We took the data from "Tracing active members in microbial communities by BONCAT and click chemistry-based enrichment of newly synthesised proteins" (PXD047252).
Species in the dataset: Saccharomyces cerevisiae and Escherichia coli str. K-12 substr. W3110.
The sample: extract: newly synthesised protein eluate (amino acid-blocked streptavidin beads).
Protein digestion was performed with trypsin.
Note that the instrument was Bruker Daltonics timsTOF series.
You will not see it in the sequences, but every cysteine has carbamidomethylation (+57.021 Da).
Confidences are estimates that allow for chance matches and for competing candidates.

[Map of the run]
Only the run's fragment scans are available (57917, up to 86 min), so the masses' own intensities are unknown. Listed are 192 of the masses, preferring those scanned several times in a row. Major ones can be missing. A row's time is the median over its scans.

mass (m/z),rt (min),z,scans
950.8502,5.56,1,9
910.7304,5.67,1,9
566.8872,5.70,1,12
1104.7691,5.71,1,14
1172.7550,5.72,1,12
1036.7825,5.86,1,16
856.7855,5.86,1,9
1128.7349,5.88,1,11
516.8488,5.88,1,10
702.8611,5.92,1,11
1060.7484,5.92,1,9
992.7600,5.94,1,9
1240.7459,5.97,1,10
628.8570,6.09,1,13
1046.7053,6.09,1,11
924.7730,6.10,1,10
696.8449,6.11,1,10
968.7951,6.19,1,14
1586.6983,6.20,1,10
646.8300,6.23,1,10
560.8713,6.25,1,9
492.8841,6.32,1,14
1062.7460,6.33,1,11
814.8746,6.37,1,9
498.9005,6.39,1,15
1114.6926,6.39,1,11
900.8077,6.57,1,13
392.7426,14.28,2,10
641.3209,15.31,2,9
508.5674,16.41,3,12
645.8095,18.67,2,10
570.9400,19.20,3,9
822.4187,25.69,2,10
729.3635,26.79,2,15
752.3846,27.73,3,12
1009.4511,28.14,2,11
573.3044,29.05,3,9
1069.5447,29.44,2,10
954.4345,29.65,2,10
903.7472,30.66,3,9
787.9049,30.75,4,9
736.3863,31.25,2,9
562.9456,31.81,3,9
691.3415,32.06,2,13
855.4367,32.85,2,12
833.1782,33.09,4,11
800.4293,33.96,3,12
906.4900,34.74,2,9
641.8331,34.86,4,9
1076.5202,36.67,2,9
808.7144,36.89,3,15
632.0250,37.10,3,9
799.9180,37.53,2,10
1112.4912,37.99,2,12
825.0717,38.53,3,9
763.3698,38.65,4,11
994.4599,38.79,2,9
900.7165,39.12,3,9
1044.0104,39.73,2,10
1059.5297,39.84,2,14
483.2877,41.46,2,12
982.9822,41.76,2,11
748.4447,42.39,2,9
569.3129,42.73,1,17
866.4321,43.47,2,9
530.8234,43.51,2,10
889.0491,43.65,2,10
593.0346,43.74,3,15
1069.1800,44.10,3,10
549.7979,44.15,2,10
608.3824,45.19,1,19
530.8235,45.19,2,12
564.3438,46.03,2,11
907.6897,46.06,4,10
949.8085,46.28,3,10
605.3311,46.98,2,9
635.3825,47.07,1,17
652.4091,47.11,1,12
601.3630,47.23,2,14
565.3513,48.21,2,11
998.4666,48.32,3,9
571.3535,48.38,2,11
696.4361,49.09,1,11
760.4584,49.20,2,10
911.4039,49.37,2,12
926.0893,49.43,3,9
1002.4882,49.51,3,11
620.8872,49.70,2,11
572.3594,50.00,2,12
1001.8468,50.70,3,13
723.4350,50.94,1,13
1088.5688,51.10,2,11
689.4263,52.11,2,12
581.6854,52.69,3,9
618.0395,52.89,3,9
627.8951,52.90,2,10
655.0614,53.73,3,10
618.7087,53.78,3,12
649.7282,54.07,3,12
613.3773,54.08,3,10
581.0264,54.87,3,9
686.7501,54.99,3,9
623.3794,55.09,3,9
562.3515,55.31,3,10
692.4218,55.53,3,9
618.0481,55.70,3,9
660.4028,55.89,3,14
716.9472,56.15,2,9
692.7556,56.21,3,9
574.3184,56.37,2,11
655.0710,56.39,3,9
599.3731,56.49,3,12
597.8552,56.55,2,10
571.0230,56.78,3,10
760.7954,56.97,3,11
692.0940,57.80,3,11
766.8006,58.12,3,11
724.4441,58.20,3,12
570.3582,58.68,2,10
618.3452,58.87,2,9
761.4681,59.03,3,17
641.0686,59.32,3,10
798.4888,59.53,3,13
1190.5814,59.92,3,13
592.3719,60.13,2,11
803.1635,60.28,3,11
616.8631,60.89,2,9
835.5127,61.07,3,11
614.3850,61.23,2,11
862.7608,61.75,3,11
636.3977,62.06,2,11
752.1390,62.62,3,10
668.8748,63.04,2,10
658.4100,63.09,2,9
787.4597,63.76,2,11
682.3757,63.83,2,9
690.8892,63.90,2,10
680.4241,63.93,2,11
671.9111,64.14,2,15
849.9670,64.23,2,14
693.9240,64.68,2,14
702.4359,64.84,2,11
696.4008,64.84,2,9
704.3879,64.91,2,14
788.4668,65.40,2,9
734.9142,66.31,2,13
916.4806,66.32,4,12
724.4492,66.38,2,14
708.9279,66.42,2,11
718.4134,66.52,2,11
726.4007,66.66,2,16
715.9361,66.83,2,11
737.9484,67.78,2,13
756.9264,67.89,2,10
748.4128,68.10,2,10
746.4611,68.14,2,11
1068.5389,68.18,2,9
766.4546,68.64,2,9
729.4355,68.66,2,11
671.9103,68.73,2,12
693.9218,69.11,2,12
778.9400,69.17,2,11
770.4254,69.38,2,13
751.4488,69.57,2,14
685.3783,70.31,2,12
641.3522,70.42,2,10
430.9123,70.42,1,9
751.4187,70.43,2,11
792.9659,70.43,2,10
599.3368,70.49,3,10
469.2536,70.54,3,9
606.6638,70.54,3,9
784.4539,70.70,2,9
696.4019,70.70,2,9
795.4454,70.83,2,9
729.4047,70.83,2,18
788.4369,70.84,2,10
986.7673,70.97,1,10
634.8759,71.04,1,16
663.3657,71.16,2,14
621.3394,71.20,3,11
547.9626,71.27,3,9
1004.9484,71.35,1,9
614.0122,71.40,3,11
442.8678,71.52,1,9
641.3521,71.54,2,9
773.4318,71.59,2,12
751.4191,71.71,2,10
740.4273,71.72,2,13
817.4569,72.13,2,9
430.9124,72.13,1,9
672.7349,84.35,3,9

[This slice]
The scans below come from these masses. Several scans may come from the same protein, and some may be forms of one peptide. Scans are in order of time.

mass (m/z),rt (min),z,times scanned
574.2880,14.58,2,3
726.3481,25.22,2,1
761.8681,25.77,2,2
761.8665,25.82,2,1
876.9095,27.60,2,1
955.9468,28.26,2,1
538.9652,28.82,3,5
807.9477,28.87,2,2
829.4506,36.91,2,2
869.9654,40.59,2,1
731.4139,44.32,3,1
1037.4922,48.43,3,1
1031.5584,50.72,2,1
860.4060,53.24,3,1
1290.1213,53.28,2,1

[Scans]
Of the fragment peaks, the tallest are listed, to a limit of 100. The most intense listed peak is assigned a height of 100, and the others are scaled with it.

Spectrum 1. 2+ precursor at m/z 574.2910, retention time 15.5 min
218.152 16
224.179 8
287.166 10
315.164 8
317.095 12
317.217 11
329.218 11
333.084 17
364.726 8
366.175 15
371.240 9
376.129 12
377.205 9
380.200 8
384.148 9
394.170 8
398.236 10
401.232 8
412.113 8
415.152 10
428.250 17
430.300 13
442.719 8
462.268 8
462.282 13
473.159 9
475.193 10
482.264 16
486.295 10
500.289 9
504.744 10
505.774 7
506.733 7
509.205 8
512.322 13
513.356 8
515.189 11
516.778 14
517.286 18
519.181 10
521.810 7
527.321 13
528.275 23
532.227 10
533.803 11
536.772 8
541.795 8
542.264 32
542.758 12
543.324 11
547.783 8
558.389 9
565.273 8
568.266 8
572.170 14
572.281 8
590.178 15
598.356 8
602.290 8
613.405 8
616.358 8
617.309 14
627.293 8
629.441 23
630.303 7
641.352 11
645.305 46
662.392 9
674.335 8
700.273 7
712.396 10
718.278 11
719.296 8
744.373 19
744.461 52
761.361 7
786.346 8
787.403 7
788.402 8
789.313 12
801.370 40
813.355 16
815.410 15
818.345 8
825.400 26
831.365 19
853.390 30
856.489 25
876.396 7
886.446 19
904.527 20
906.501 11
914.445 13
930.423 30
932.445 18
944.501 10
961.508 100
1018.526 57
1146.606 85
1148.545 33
Ranking:
  DAGCDAKIVAK (99%)
From: Pyruvate kinase II (pykA, P21599)
Annotated peaks:
* 218.152 = y2+
* 315.164 = int(DAK)
* 317.217 = y3+
* 333.084 = int(GCD)
* 428.250 = int(DAKI)
* 430.300 = y4+
* 475.193 = int(CDAK)
* 516.778 = y10++
* 558.389 = y5+
* 572.170 = b6-H2O+
* 590.178 = b6+
* 629.441 = y6+
* 700.273 = b7-H2O+
* 718.278 = b7+
* 744.461 = y7+
* 813.355 = b8-H2O+
* 831.365 = b8+
* 930.423 = b9+
* 944.501 = y9-NH3+
* 961.508 = y9+

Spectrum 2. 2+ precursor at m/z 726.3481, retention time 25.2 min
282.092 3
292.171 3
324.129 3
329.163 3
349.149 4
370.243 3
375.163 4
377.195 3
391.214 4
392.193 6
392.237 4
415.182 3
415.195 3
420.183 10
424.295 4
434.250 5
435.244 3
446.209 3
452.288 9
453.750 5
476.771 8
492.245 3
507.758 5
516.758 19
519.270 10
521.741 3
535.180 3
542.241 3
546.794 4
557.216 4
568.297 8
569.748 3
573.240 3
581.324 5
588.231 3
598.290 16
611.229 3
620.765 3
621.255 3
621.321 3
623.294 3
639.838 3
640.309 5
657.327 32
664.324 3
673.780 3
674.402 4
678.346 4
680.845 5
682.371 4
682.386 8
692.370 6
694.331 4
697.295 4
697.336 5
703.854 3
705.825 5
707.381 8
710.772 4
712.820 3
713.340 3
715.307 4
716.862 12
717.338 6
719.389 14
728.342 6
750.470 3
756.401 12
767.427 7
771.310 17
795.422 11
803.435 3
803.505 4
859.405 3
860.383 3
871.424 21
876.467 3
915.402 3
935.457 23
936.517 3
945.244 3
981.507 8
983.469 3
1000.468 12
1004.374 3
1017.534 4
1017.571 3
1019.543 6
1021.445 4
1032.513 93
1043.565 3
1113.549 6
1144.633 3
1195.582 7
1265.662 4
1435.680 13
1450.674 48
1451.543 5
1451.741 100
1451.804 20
Ranking:
  AGQYPSETVAAMAR (80%)
From: Pyruvate kinase II (pykA, P21599), if the peptide is right
Annotated peaks:
* 349.149 = int(GQY)
* 377.195 = y3+
* 392.193 = a4+
* 415.182 = int(PSET)
* 420.183 = b4+
* 507.758 = y10-H2O++
* 516.758 = y10++
* 519.270 = y5+
* 598.290 = y11++
* 715.307 = b7-H2O+
* 717.338 = prec-H2O++
* 719.389 = y7+
* 915.402 = b9-H2O+
* 935.457 = y9+
* 1032.513 = y10+
* 1195.582 = y11+

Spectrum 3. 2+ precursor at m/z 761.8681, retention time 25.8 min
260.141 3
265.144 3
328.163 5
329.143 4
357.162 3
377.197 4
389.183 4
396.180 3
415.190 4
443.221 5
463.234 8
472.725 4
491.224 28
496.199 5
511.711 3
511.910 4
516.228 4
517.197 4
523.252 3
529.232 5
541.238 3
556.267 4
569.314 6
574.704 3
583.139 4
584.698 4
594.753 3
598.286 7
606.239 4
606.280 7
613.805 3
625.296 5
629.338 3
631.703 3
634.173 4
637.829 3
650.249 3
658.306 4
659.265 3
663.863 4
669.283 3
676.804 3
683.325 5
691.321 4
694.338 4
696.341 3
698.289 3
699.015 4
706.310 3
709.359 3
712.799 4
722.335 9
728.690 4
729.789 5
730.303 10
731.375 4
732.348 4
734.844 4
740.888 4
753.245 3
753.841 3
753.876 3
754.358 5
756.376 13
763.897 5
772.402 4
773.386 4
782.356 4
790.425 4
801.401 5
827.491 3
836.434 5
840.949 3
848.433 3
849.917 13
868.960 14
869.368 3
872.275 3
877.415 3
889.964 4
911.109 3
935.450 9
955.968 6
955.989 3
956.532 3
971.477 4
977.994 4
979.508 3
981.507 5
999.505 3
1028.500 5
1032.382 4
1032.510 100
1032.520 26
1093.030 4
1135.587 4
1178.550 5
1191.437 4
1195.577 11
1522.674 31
Ranking:
  AAGQYPSETVAAMAR (70%)
From: Pyruvate kinase II (pykA, P21599), if the peptide is right
Annotated peaks:
* 328.163 = b4+
* 377.197 = y3+
* 389.183 = int(QYP)
* 491.224 = b5+
* 598.286 = y11++
* 848.433 = y8+
* 935.450 = y9+
* 1032.510 = y10+
* 1178.550 = y11-NH3+
* 1195.577 = y11+

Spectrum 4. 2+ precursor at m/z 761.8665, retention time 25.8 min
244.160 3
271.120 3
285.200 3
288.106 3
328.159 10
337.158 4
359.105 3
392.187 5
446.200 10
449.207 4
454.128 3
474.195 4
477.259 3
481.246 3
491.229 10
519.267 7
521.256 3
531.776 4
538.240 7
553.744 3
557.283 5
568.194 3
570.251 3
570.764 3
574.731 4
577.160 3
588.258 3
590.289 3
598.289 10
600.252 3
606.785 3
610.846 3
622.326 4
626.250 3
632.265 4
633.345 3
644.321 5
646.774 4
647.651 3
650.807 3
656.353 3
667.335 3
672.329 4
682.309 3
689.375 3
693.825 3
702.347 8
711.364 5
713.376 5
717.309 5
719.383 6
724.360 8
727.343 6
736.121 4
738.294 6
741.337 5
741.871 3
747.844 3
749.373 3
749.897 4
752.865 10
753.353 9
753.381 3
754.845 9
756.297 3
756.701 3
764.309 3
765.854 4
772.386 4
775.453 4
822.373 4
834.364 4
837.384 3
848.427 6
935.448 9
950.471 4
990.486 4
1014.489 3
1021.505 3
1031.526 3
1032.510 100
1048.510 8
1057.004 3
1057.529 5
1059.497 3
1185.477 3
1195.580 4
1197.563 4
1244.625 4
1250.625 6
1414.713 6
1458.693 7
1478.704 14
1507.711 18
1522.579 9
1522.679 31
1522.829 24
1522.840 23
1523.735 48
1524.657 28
Ranking:
  AAGQYPSETVAAMAR (90%)
From: Pyruvate kinase II (pykA, P21599)
Annotated peaks:
* 328.159 = b4+
* 446.200 = int(GQYP)
* 474.195 = b5-NH3+
* 491.229 = b5+
* 519.267 = y5+
* 598.289 = y11++
* 682.309 = y13-NH3++
* 702.347 = y7-NH3+
* 719.383 = y7+
* 752.865 = prec-H2O++
* 753.353 = prec-NH3++
* 848.427 = y8+
* 935.448 = y9+
* 1014.489 = y10-H2O+
* 1032.510 = y10+
* 1195.580 = y11+

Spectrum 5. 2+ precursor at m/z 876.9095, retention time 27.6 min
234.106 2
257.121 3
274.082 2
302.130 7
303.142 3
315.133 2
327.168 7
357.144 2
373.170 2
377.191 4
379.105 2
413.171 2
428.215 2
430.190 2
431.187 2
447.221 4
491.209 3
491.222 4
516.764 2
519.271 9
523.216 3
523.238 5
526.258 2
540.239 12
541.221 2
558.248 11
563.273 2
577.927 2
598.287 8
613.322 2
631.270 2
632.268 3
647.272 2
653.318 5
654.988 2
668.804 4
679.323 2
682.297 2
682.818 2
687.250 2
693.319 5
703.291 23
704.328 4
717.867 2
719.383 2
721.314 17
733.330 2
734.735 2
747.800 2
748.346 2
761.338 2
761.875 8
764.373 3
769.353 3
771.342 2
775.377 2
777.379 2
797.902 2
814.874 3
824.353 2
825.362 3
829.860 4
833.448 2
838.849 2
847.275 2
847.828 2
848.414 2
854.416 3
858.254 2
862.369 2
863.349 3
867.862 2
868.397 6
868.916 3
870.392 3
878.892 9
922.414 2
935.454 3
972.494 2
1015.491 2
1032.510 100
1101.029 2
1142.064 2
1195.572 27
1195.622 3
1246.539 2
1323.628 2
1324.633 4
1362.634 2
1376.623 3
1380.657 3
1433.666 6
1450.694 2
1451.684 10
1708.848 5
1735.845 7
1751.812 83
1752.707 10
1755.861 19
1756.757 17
Relative to scan 4, the neutral mass is about 230.09 Da heavier. Recurring here: scan 4's y5+, y7+, y8+, y9+, y10+, y11+ and y11++. Moved by the same mass: scan 4's b4+ to 558.248 (b6+ here), b5+ to 721.314 (b7+ here).
Ranking:
  ETAAGQYPSETVAAMAR (99%)
From: Pyruvate kinase II (pykA, P21599)
Annotated peaks:
* 257.121 = int(AGQ)
* 302.130 = b3+
* 373.170 = b4+
* 377.191 = y3+
* 430.190 = b5+
* 516.764 = y10++
* 519.271 = y5+
* 540.239 = b6-H2O+
* 541.221 = b6-NH3+
* 558.248 = b6+
* 598.287 = y11++
* 653.318 = y12-H2O++
* 693.319 = a7+
* 703.291 = b7-H2O+
* 719.383 = y7+
* 721.314 = b7+
* 761.875 = y15++
* 848.414 = y8+
* 868.397 = prec-NH3++
* 935.454 = y9+
* 1015.491 = y10-NH3+
* 1032.510 = y10+
* 1195.572 = y11+
* 1323.628 = y12+
* 1362.634 = y13-H2O+
* 1376.623 = b14+
* 1380.657 = y13+
* 1433.666 = y14-H2O+
* 1451.684 = y14+

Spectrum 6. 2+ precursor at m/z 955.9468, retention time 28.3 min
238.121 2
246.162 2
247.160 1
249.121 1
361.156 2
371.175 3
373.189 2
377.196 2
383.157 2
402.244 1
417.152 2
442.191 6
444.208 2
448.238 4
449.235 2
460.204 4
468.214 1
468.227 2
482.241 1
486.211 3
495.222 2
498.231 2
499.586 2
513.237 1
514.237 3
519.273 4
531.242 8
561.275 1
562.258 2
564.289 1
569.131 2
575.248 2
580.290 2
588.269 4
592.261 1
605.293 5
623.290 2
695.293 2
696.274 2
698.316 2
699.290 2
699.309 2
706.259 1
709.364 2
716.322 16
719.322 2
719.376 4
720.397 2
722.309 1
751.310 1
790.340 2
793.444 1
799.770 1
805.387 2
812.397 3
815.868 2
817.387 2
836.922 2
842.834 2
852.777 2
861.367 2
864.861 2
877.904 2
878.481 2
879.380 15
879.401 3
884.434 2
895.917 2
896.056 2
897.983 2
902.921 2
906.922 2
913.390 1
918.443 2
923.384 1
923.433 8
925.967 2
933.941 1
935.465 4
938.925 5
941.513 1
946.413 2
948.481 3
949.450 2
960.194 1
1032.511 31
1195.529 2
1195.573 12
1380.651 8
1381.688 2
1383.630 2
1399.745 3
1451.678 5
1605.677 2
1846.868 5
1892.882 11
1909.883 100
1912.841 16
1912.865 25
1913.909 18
Relative to scan 5, this peptide measures about 158.07 Da heavier. Recurring here: that scan's y3+, y5+, y7+, y9+, y10+, y11+, y13+ and y14+. Shifted by that mass: scan 5's b3+ to 460.204 (b5+ here), b4+ to 531.242 (b6+ here), b5+ to 588.269 (b7+ here), b6+ to 716.322 (b8+ here), b7+ to 879.380 (b9+ here).
Ranking:
  SAETAAGQYPSETVAAMAR (99%)
From: Pyruvate kinase II (pykA, P21599)
Annotated peaks:
* 373.189 = int(VAAM)
* 377.196 = y3+
* 442.191 = b5-H2O+
* 448.238 = y4+
* 460.204 = b5+
* 468.227 = y9++
* 513.237 = b6-H2O+
* 519.273 = y5+
* 531.242 = b6+
* 588.269 = b7+
* 698.316 = b8-H2O+
* 699.290 = b8-NH3+
* 716.322 = b8+
* 719.376 = y7+
* 812.397 = y16++
* 861.367 = b9-H2O+
* 879.380 = b9+
* 918.443 = y9-NH3+
* 935.465 = y9+
* 1032.511 = y10+
* 1195.573 = y11+
* 1380.651 = y13+
* 1451.678 = y14+

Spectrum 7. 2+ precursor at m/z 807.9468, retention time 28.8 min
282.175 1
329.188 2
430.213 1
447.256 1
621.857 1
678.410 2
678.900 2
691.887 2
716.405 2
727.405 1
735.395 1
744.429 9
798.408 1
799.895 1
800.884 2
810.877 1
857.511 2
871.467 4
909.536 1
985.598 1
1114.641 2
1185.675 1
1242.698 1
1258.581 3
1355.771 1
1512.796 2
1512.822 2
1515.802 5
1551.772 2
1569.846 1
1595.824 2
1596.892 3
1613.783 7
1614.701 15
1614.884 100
Ranking:
  VCLGAEKIPSINVSK (99%)
From: Pyruvate kinase II (pykA, P21599)
Annotated peaks:
* 430.213 = b4+
* 447.256 = y4+
* 621.857 = y12++
* 678.410 = y13++
* 727.405 = y7-NH3+
* 744.429 = y7+
* 857.511 = y8+
* 871.467 = b8+
* 985.598 = y9+
* 1114.641 = y10+
* 1185.675 = y11+
* 1242.698 = y12+
* 1355.771 = y13+
* 1515.802 = y14+
* 1614.884 = prec+

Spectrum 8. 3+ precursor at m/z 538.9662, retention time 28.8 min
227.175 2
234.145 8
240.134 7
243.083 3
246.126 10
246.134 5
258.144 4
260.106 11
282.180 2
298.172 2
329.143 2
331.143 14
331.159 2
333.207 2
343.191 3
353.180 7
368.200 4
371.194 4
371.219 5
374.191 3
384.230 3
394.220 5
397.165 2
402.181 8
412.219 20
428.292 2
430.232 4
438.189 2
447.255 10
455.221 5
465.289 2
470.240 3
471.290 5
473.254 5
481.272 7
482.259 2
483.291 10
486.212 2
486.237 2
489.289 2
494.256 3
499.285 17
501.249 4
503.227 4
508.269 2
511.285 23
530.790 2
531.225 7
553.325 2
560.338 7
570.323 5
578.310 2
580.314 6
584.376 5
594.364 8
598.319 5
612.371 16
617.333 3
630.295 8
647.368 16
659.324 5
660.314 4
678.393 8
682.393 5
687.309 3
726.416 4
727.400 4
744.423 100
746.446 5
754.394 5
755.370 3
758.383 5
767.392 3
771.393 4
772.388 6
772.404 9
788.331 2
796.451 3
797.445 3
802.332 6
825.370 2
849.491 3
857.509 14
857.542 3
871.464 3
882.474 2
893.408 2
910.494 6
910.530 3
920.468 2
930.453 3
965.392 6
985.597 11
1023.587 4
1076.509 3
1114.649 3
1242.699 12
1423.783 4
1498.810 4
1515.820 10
Same neutral mass as scan 7, in a different charge state and at about the same time. Shared peaks include that scan's b8+, y4+, y7+, y8+, y9+, y10+, y12+ and y14+.
Ranking:
  VCLGAEKIPSINVSK (99%)
From: Pyruvate kinase II (pykA, P21599)
Annotated peaks:
* 234.145 = y2+
* 260.106 = b2+
* 331.143 = int(CLG)
* 333.207 = y3+
* 371.194 = int(LGAE)
* 402.181 = int(CLGA)
* 412.219 = int(PSIN)
* 430.232 = y4-NH3+
* 447.255 = y4+
* 473.254 = a5+
* 501.249 = b5+
* 511.285 = int(PSINV)
* 560.338 = y5+
* 598.319 = int(PSINVS)
* 630.295 = b6+
* 647.368 = y6+
* 678.393 = y13++
* 726.416 = y7-H2O+
* 727.400 = y7-NH3+
* 744.423 = y7+
* 758.383 = b7+
* 857.509 = y8+
* 871.464 = b8+
* 985.597 = y9+
* 1114.649 = y10+
* 1242.699 = y12+
* 1498.810 = y14-NH3+
* 1515.820 = y14+

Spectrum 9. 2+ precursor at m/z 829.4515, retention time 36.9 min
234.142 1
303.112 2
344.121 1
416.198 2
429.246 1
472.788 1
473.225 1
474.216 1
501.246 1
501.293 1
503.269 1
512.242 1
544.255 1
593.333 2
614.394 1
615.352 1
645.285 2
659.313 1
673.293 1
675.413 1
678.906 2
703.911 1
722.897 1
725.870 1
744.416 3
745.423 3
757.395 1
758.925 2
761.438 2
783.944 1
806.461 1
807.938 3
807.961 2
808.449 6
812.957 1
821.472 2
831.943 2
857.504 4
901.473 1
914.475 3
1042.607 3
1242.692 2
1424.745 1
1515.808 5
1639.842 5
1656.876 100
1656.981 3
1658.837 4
Ranking:
  (carb)-VCLGAEKIPSINVSK (40%)
From: Pyruvate kinase II (pykA, P21599), if the peptide is right
Annotated peaks:
* 234.142 = y2+
* 303.112 = b2+
* 416.198 = b3+
* 429.246 = y4-H2O+
* 473.225 = b4+
* 544.255 = b5+
* 593.333 = y11++
* 673.293 = b6+
* 744.416 = y7+
* 857.504 = y8+
* 914.475 = b8+
* 1242.692 = y12+
* 1424.745 = b13+
* 1515.808 = y14+

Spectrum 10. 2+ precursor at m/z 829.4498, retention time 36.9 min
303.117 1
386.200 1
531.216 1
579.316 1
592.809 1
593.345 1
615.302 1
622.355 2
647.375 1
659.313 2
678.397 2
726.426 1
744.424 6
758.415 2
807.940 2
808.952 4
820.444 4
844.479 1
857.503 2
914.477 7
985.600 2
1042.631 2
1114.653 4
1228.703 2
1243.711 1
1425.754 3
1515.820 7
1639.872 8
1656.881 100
Relative to scan 7, this peptide measures about 43.01 Da heavier. The peaks in common include scan 7's y7+, y8+, y9+, y10+, y13++ and y14+. Moved by the same mass: scan 7's b8+ to 914.477.
Ranking:
  (carb)-VCLGAEKIPSINVSK (85%)
From: Pyruvate kinase II (pykA, P21599)
Annotated peaks:
* 303.117 = b2+
* 386.200 = int(GAEK)
* 593.345 = y11++
* 647.375 = y6+
* 678.397 = y13++
* 726.426 = y7-H2O+
* 744.424 = y7+
* 758.415 = y14++
* 820.444 = prec-H2O++
* 857.503 = y8+
* 914.477 = b8+
* 985.600 = y9+
* 1114.653 = y10+
* 1515.820 = y14+

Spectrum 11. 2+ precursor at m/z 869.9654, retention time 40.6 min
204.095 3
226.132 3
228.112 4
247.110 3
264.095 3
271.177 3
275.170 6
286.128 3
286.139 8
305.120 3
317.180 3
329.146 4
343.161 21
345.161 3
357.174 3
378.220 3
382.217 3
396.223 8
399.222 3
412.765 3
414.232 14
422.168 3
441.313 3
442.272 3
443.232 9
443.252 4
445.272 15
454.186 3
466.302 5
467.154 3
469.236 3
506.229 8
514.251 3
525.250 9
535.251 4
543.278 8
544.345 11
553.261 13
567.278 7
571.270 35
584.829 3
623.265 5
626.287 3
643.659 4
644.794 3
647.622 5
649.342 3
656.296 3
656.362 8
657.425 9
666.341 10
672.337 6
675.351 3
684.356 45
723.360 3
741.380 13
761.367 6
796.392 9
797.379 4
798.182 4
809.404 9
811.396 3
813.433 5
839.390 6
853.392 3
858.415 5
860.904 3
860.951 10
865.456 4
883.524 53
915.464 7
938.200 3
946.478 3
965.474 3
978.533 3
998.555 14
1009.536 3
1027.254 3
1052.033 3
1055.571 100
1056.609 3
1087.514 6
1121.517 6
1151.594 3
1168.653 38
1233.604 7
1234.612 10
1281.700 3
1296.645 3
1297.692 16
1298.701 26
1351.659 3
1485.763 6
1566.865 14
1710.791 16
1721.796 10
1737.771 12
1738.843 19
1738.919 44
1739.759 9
Ranking:
  GDLGVEIGDPELVGIQK (99%)
From: Pyruvate kinase II (pykA, P21599)
Annotated peaks:
* 275.170 = y2+
* 286.139 = b3+
* 343.161 = b4+
* 399.222 = int(LGVE)
* 445.272 = y4+
* 543.278 = a6+
* 544.345 = y5+
* 553.261 = b6-H2O+
* 571.270 = b6+
* 584.829 = y11++
* 649.342 = y12++
* 656.362 = a7+
* 657.425 = y6+
* 666.341 = b7-H2O+
* 684.356 = b7+
* 723.360 = b8-H2O+
* 741.380 = b8+
* 860.951 = prec-H2O++
* 883.524 = y8+
* 998.555 = y9+
* 1055.571 = y10+
* 1168.653 = y11+
* 1297.692 = y12+
* 1351.659 = b14+
* 1566.865 = y15+
* 1738.919 = prec+

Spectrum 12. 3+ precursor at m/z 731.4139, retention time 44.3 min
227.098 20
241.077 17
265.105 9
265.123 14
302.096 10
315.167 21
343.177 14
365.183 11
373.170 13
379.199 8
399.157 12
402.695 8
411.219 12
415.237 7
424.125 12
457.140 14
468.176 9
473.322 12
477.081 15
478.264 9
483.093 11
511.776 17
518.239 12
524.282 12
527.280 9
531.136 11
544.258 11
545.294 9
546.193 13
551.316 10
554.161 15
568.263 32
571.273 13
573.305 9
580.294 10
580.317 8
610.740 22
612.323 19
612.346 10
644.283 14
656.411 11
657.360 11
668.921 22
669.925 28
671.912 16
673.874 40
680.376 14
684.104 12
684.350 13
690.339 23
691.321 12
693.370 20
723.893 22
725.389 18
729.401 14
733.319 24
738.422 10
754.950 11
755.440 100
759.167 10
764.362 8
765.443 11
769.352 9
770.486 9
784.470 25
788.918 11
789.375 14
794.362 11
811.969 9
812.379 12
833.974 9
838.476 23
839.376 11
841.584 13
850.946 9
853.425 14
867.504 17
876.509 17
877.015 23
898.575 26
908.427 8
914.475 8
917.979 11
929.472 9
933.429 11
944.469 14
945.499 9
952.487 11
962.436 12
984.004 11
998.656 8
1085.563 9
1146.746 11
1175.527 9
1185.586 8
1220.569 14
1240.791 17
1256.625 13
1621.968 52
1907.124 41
Relative to scan 11, the neutral mass is about 453.30 Da heavier. Recurring here: that scan's b6+ and b7+. Moved by the same mass: scan 11's y4+ to 898.575 (y8+ here), y11+ to 1621.968 (y15+ here).
Ranking:
  GDLGVEIGDPELVGIQKALIR (90%)
From: Pyruvate kinase II (pykA, P21599)
Annotated peaks:
* 571.273 = b6+
* 668.921 = y12++
* 684.350 = b7+
* 754.950 = y14++
* 867.504 = y16-NH3++
* 898.575 = y8+
* 1621.968 = y15+
* 1907.124 = y18+

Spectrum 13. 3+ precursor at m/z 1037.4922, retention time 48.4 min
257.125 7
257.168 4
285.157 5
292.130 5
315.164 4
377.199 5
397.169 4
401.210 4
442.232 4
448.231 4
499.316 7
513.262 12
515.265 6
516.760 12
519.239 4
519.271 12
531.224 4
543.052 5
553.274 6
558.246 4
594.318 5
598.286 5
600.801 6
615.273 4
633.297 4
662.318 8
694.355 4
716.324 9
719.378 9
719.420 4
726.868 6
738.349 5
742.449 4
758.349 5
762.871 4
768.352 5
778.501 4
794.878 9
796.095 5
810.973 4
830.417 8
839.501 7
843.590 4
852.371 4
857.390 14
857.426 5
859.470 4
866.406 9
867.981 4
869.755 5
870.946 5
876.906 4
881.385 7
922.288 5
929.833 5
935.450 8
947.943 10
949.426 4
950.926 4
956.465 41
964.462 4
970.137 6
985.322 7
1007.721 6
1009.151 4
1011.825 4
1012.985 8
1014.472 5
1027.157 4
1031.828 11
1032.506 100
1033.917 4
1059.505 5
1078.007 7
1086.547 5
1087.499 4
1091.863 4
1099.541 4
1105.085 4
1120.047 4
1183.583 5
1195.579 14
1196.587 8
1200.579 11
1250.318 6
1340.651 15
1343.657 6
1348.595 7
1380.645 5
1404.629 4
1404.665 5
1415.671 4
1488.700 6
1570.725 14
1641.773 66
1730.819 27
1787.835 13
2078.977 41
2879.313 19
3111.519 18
Against scan 6, this peptide measures about 1199.58 Da heavier. Shared peaks include scan 6's y3+, y4+, y5+, y7+, y9+, y10+, y11+ and y13+. Moved by the same mass: scan 6's b6+ to 1730.819 (b18+ here), b7+ to 1787.835 (b19+ here), b9+ to 2078.977 (b21+ here).
Ranking:
  NAVLDGTDAVMLSAETAAGQYPSETVAAMAR (99%)
From: Pyruvate kinase II (pykA, P21599)
Annotated peaks:
* 257.125 = int(AGQ)
* 285.157 = b3+
* 292.130 = int(QY)
* 377.199 = y3+
* 448.231 = y4+
* 513.262 = b5+
* 516.760 = y10++
* 519.271 = y5+
* 598.286 = y11++
* 662.318 = y12++
* 719.378 = y7+
* 768.352 = b8-H2O+
* 830.417 = y8-H2O+
* 857.390 = b9+
* 876.906 = y17++
* 935.450 = y9+
* 956.465 = b10+
* 1031.828 = prec-NH3+++
* 1032.506 = y10+
* 1059.505 = a11+
* 1078.007 = y21++
* 1087.499 = b11+
* 1183.583 = b12-NH3+
* 1195.579 = y11+
* 1196.587 = y11+ M+1
* 1200.579 = b12+
* 1340.651 = b14-H2O+
* 1348.595 = y27-NH3++
* 1380.645 = y13+
* 1404.665 = y28-H2O++
* 1570.725 = b16-H2O+
* 1641.773 = b17-H2O+
* 1730.819 = b18+
* 1787.835 = b19+
* 2078.977 = b21+

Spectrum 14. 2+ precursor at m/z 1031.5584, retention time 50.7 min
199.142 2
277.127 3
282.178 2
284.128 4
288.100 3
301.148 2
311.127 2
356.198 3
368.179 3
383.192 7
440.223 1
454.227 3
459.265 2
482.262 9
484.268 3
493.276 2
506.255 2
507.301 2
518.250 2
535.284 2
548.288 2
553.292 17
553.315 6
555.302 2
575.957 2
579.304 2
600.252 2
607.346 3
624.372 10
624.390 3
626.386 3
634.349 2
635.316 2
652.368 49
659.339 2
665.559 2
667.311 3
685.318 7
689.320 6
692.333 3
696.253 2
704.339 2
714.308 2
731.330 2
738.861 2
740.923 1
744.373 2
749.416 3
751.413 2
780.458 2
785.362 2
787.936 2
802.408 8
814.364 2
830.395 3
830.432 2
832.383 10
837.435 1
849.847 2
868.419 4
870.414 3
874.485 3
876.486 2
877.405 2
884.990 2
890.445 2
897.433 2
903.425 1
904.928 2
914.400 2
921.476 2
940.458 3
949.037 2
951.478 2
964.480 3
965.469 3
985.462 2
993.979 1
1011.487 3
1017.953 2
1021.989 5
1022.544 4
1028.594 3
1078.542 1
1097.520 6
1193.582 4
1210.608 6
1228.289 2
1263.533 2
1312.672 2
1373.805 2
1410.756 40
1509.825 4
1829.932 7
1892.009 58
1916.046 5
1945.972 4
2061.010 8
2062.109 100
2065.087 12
Ranking:
  GLPADVVPGDILLLDDGRVQ (98%)
From: Pyruvate kinase II (pykA, P21599)
Annotated peaks:
* 383.192 = int(PADV)
* 454.227 = b5+
* 459.265 = y4+
* 482.262 = int(PADVV)
* 535.284 = b6-H2O+
* 553.292 = b6+
* 624.372 = a7+
* 634.349 = b7-H2O+
* 652.368 = b7+
* 689.320 = y6+
* 749.416 = b8+
* 802.408 = y7+
* 921.476 = b10+
* 1022.544 = prec-H2O++
* 1373.805 = b14+
* 1410.756 = y13+
* 1509.825 = y14+
* 1892.009 = y18+
* 1916.046 = b19+
* 2062.109 = prec+

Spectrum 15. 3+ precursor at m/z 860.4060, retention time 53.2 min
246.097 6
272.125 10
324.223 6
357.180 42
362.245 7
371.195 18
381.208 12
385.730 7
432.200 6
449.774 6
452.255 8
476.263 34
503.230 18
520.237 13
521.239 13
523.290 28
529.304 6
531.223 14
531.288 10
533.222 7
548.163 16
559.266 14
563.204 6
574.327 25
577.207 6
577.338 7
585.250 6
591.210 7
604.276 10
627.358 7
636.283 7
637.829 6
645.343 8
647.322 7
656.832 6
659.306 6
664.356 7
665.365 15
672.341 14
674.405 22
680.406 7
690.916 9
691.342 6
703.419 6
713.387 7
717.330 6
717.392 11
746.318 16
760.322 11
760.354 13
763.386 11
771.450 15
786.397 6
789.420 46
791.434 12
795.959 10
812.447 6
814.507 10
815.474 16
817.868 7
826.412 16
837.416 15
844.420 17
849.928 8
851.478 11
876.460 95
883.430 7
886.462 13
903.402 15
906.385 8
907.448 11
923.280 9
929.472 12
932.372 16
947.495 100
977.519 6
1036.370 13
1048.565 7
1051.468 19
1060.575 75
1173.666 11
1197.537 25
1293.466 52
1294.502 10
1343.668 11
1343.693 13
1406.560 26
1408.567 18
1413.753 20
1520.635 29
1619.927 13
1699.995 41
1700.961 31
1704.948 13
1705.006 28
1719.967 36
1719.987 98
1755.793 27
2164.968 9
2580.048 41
Ranking:
  AEAVCSQDAMDDIILASDVVMVAR (99%)
From: Pyruvate kinase II (pykA, P21599)
Annotated peaks:
* 272.125 = b3+
* 371.195 = b4+
* 476.263 = y4+
* 503.230 = a5+
* 531.223 = b5+
* 674.405 = y6+
* 746.318 = b7+
* 789.420 = y7+
* 876.460 = y8+
* 929.472 = y9-H2O+
* 932.372 = b9+
* 947.495 = y9+
* 1060.575 = y10+
* 1173.666 = y11+
* 1293.466 = b12+
* 1406.560 = b13+

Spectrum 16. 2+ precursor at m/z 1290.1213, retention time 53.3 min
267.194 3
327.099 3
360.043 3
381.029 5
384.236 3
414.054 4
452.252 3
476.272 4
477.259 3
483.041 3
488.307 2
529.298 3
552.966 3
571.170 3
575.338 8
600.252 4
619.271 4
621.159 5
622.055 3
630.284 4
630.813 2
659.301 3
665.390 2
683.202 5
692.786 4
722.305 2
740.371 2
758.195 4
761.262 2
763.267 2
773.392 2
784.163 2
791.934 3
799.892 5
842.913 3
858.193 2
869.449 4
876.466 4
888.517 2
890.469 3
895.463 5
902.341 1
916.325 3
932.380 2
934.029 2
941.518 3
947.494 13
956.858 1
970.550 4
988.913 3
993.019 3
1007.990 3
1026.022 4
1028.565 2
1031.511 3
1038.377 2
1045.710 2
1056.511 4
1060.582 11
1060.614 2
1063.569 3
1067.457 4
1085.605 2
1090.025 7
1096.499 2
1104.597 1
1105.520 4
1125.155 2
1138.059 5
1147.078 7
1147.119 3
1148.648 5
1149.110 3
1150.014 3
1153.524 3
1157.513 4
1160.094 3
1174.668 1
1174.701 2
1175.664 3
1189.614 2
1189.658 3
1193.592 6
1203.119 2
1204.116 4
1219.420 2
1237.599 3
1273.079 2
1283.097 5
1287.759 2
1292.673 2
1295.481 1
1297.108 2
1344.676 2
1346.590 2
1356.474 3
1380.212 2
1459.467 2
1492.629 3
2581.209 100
The same neutral mass as scan 15, in a different charge state and at about the same time. Recurring here: scan 15's b9+, y4+, y8+, y9+ and y10+.
Ranking:
  AEAVCSQDAMDDIILASDVVMVAR (90%)
From: Pyruvate kinase II (pykA, P21599)
Annotated peaks:
* 476.272 = y4+
* 575.338 = y5+
* 600.252 = b6-H2O+
* 876.466 = y8+
* 932.380 = b9+
* 947.494 = y9+
* 1060.582 = y10+
* 1096.499 = y20-NH3++

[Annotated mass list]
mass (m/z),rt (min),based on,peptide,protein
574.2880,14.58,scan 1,DAGCDAKIVAK,pykA
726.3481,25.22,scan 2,AGQYPSETVAAMAR (uncertain),"pykA, if the peptide is right"
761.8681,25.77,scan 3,AAGQYPSETVAAMAR (uncertain),"pykA, if the peptide is right"
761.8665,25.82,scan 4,AAGQYPSETVAAMAR,pykA
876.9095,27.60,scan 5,ETAAGQYPSETVAAMAR,pykA
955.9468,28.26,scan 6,SAETAAGQYPSETVAAMAR,pykA
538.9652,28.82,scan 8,VCLGAEKIPSINVSK,pykA
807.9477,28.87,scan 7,VCLGAEKIPSINVSK,pykA
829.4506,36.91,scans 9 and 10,(carb)-VCLGAEKIPSINVSK,pykA
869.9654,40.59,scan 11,GDLGVEIGDPELVGIQK,pykA
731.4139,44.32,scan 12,GDLGVEIGDPELVGIQKALIR,pykA
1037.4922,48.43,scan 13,NAVLDGTDAVMLSAETAAGQYPSETVAAMAR,pykA
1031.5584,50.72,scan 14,GLPADVVPGDILLLDDGRVQ,pykA
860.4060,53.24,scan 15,AEAVCSQDAMDDIILASDVVMVAR,pykA
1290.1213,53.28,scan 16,AEAVCSQDAMDDIILASDVVMVAR,pykA

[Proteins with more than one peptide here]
- Scans 1, 4, 5, 6, 7, 8, 10, 11, 12, 13, 14, 15 and 16: 10 peptides of Pyruvate kinase II (pykA, P21599). These scans cover residues 116-135, 213-223, 227-271 and 306-351 of its 480 residues. Scans 2, 3 and 9 may belong here too.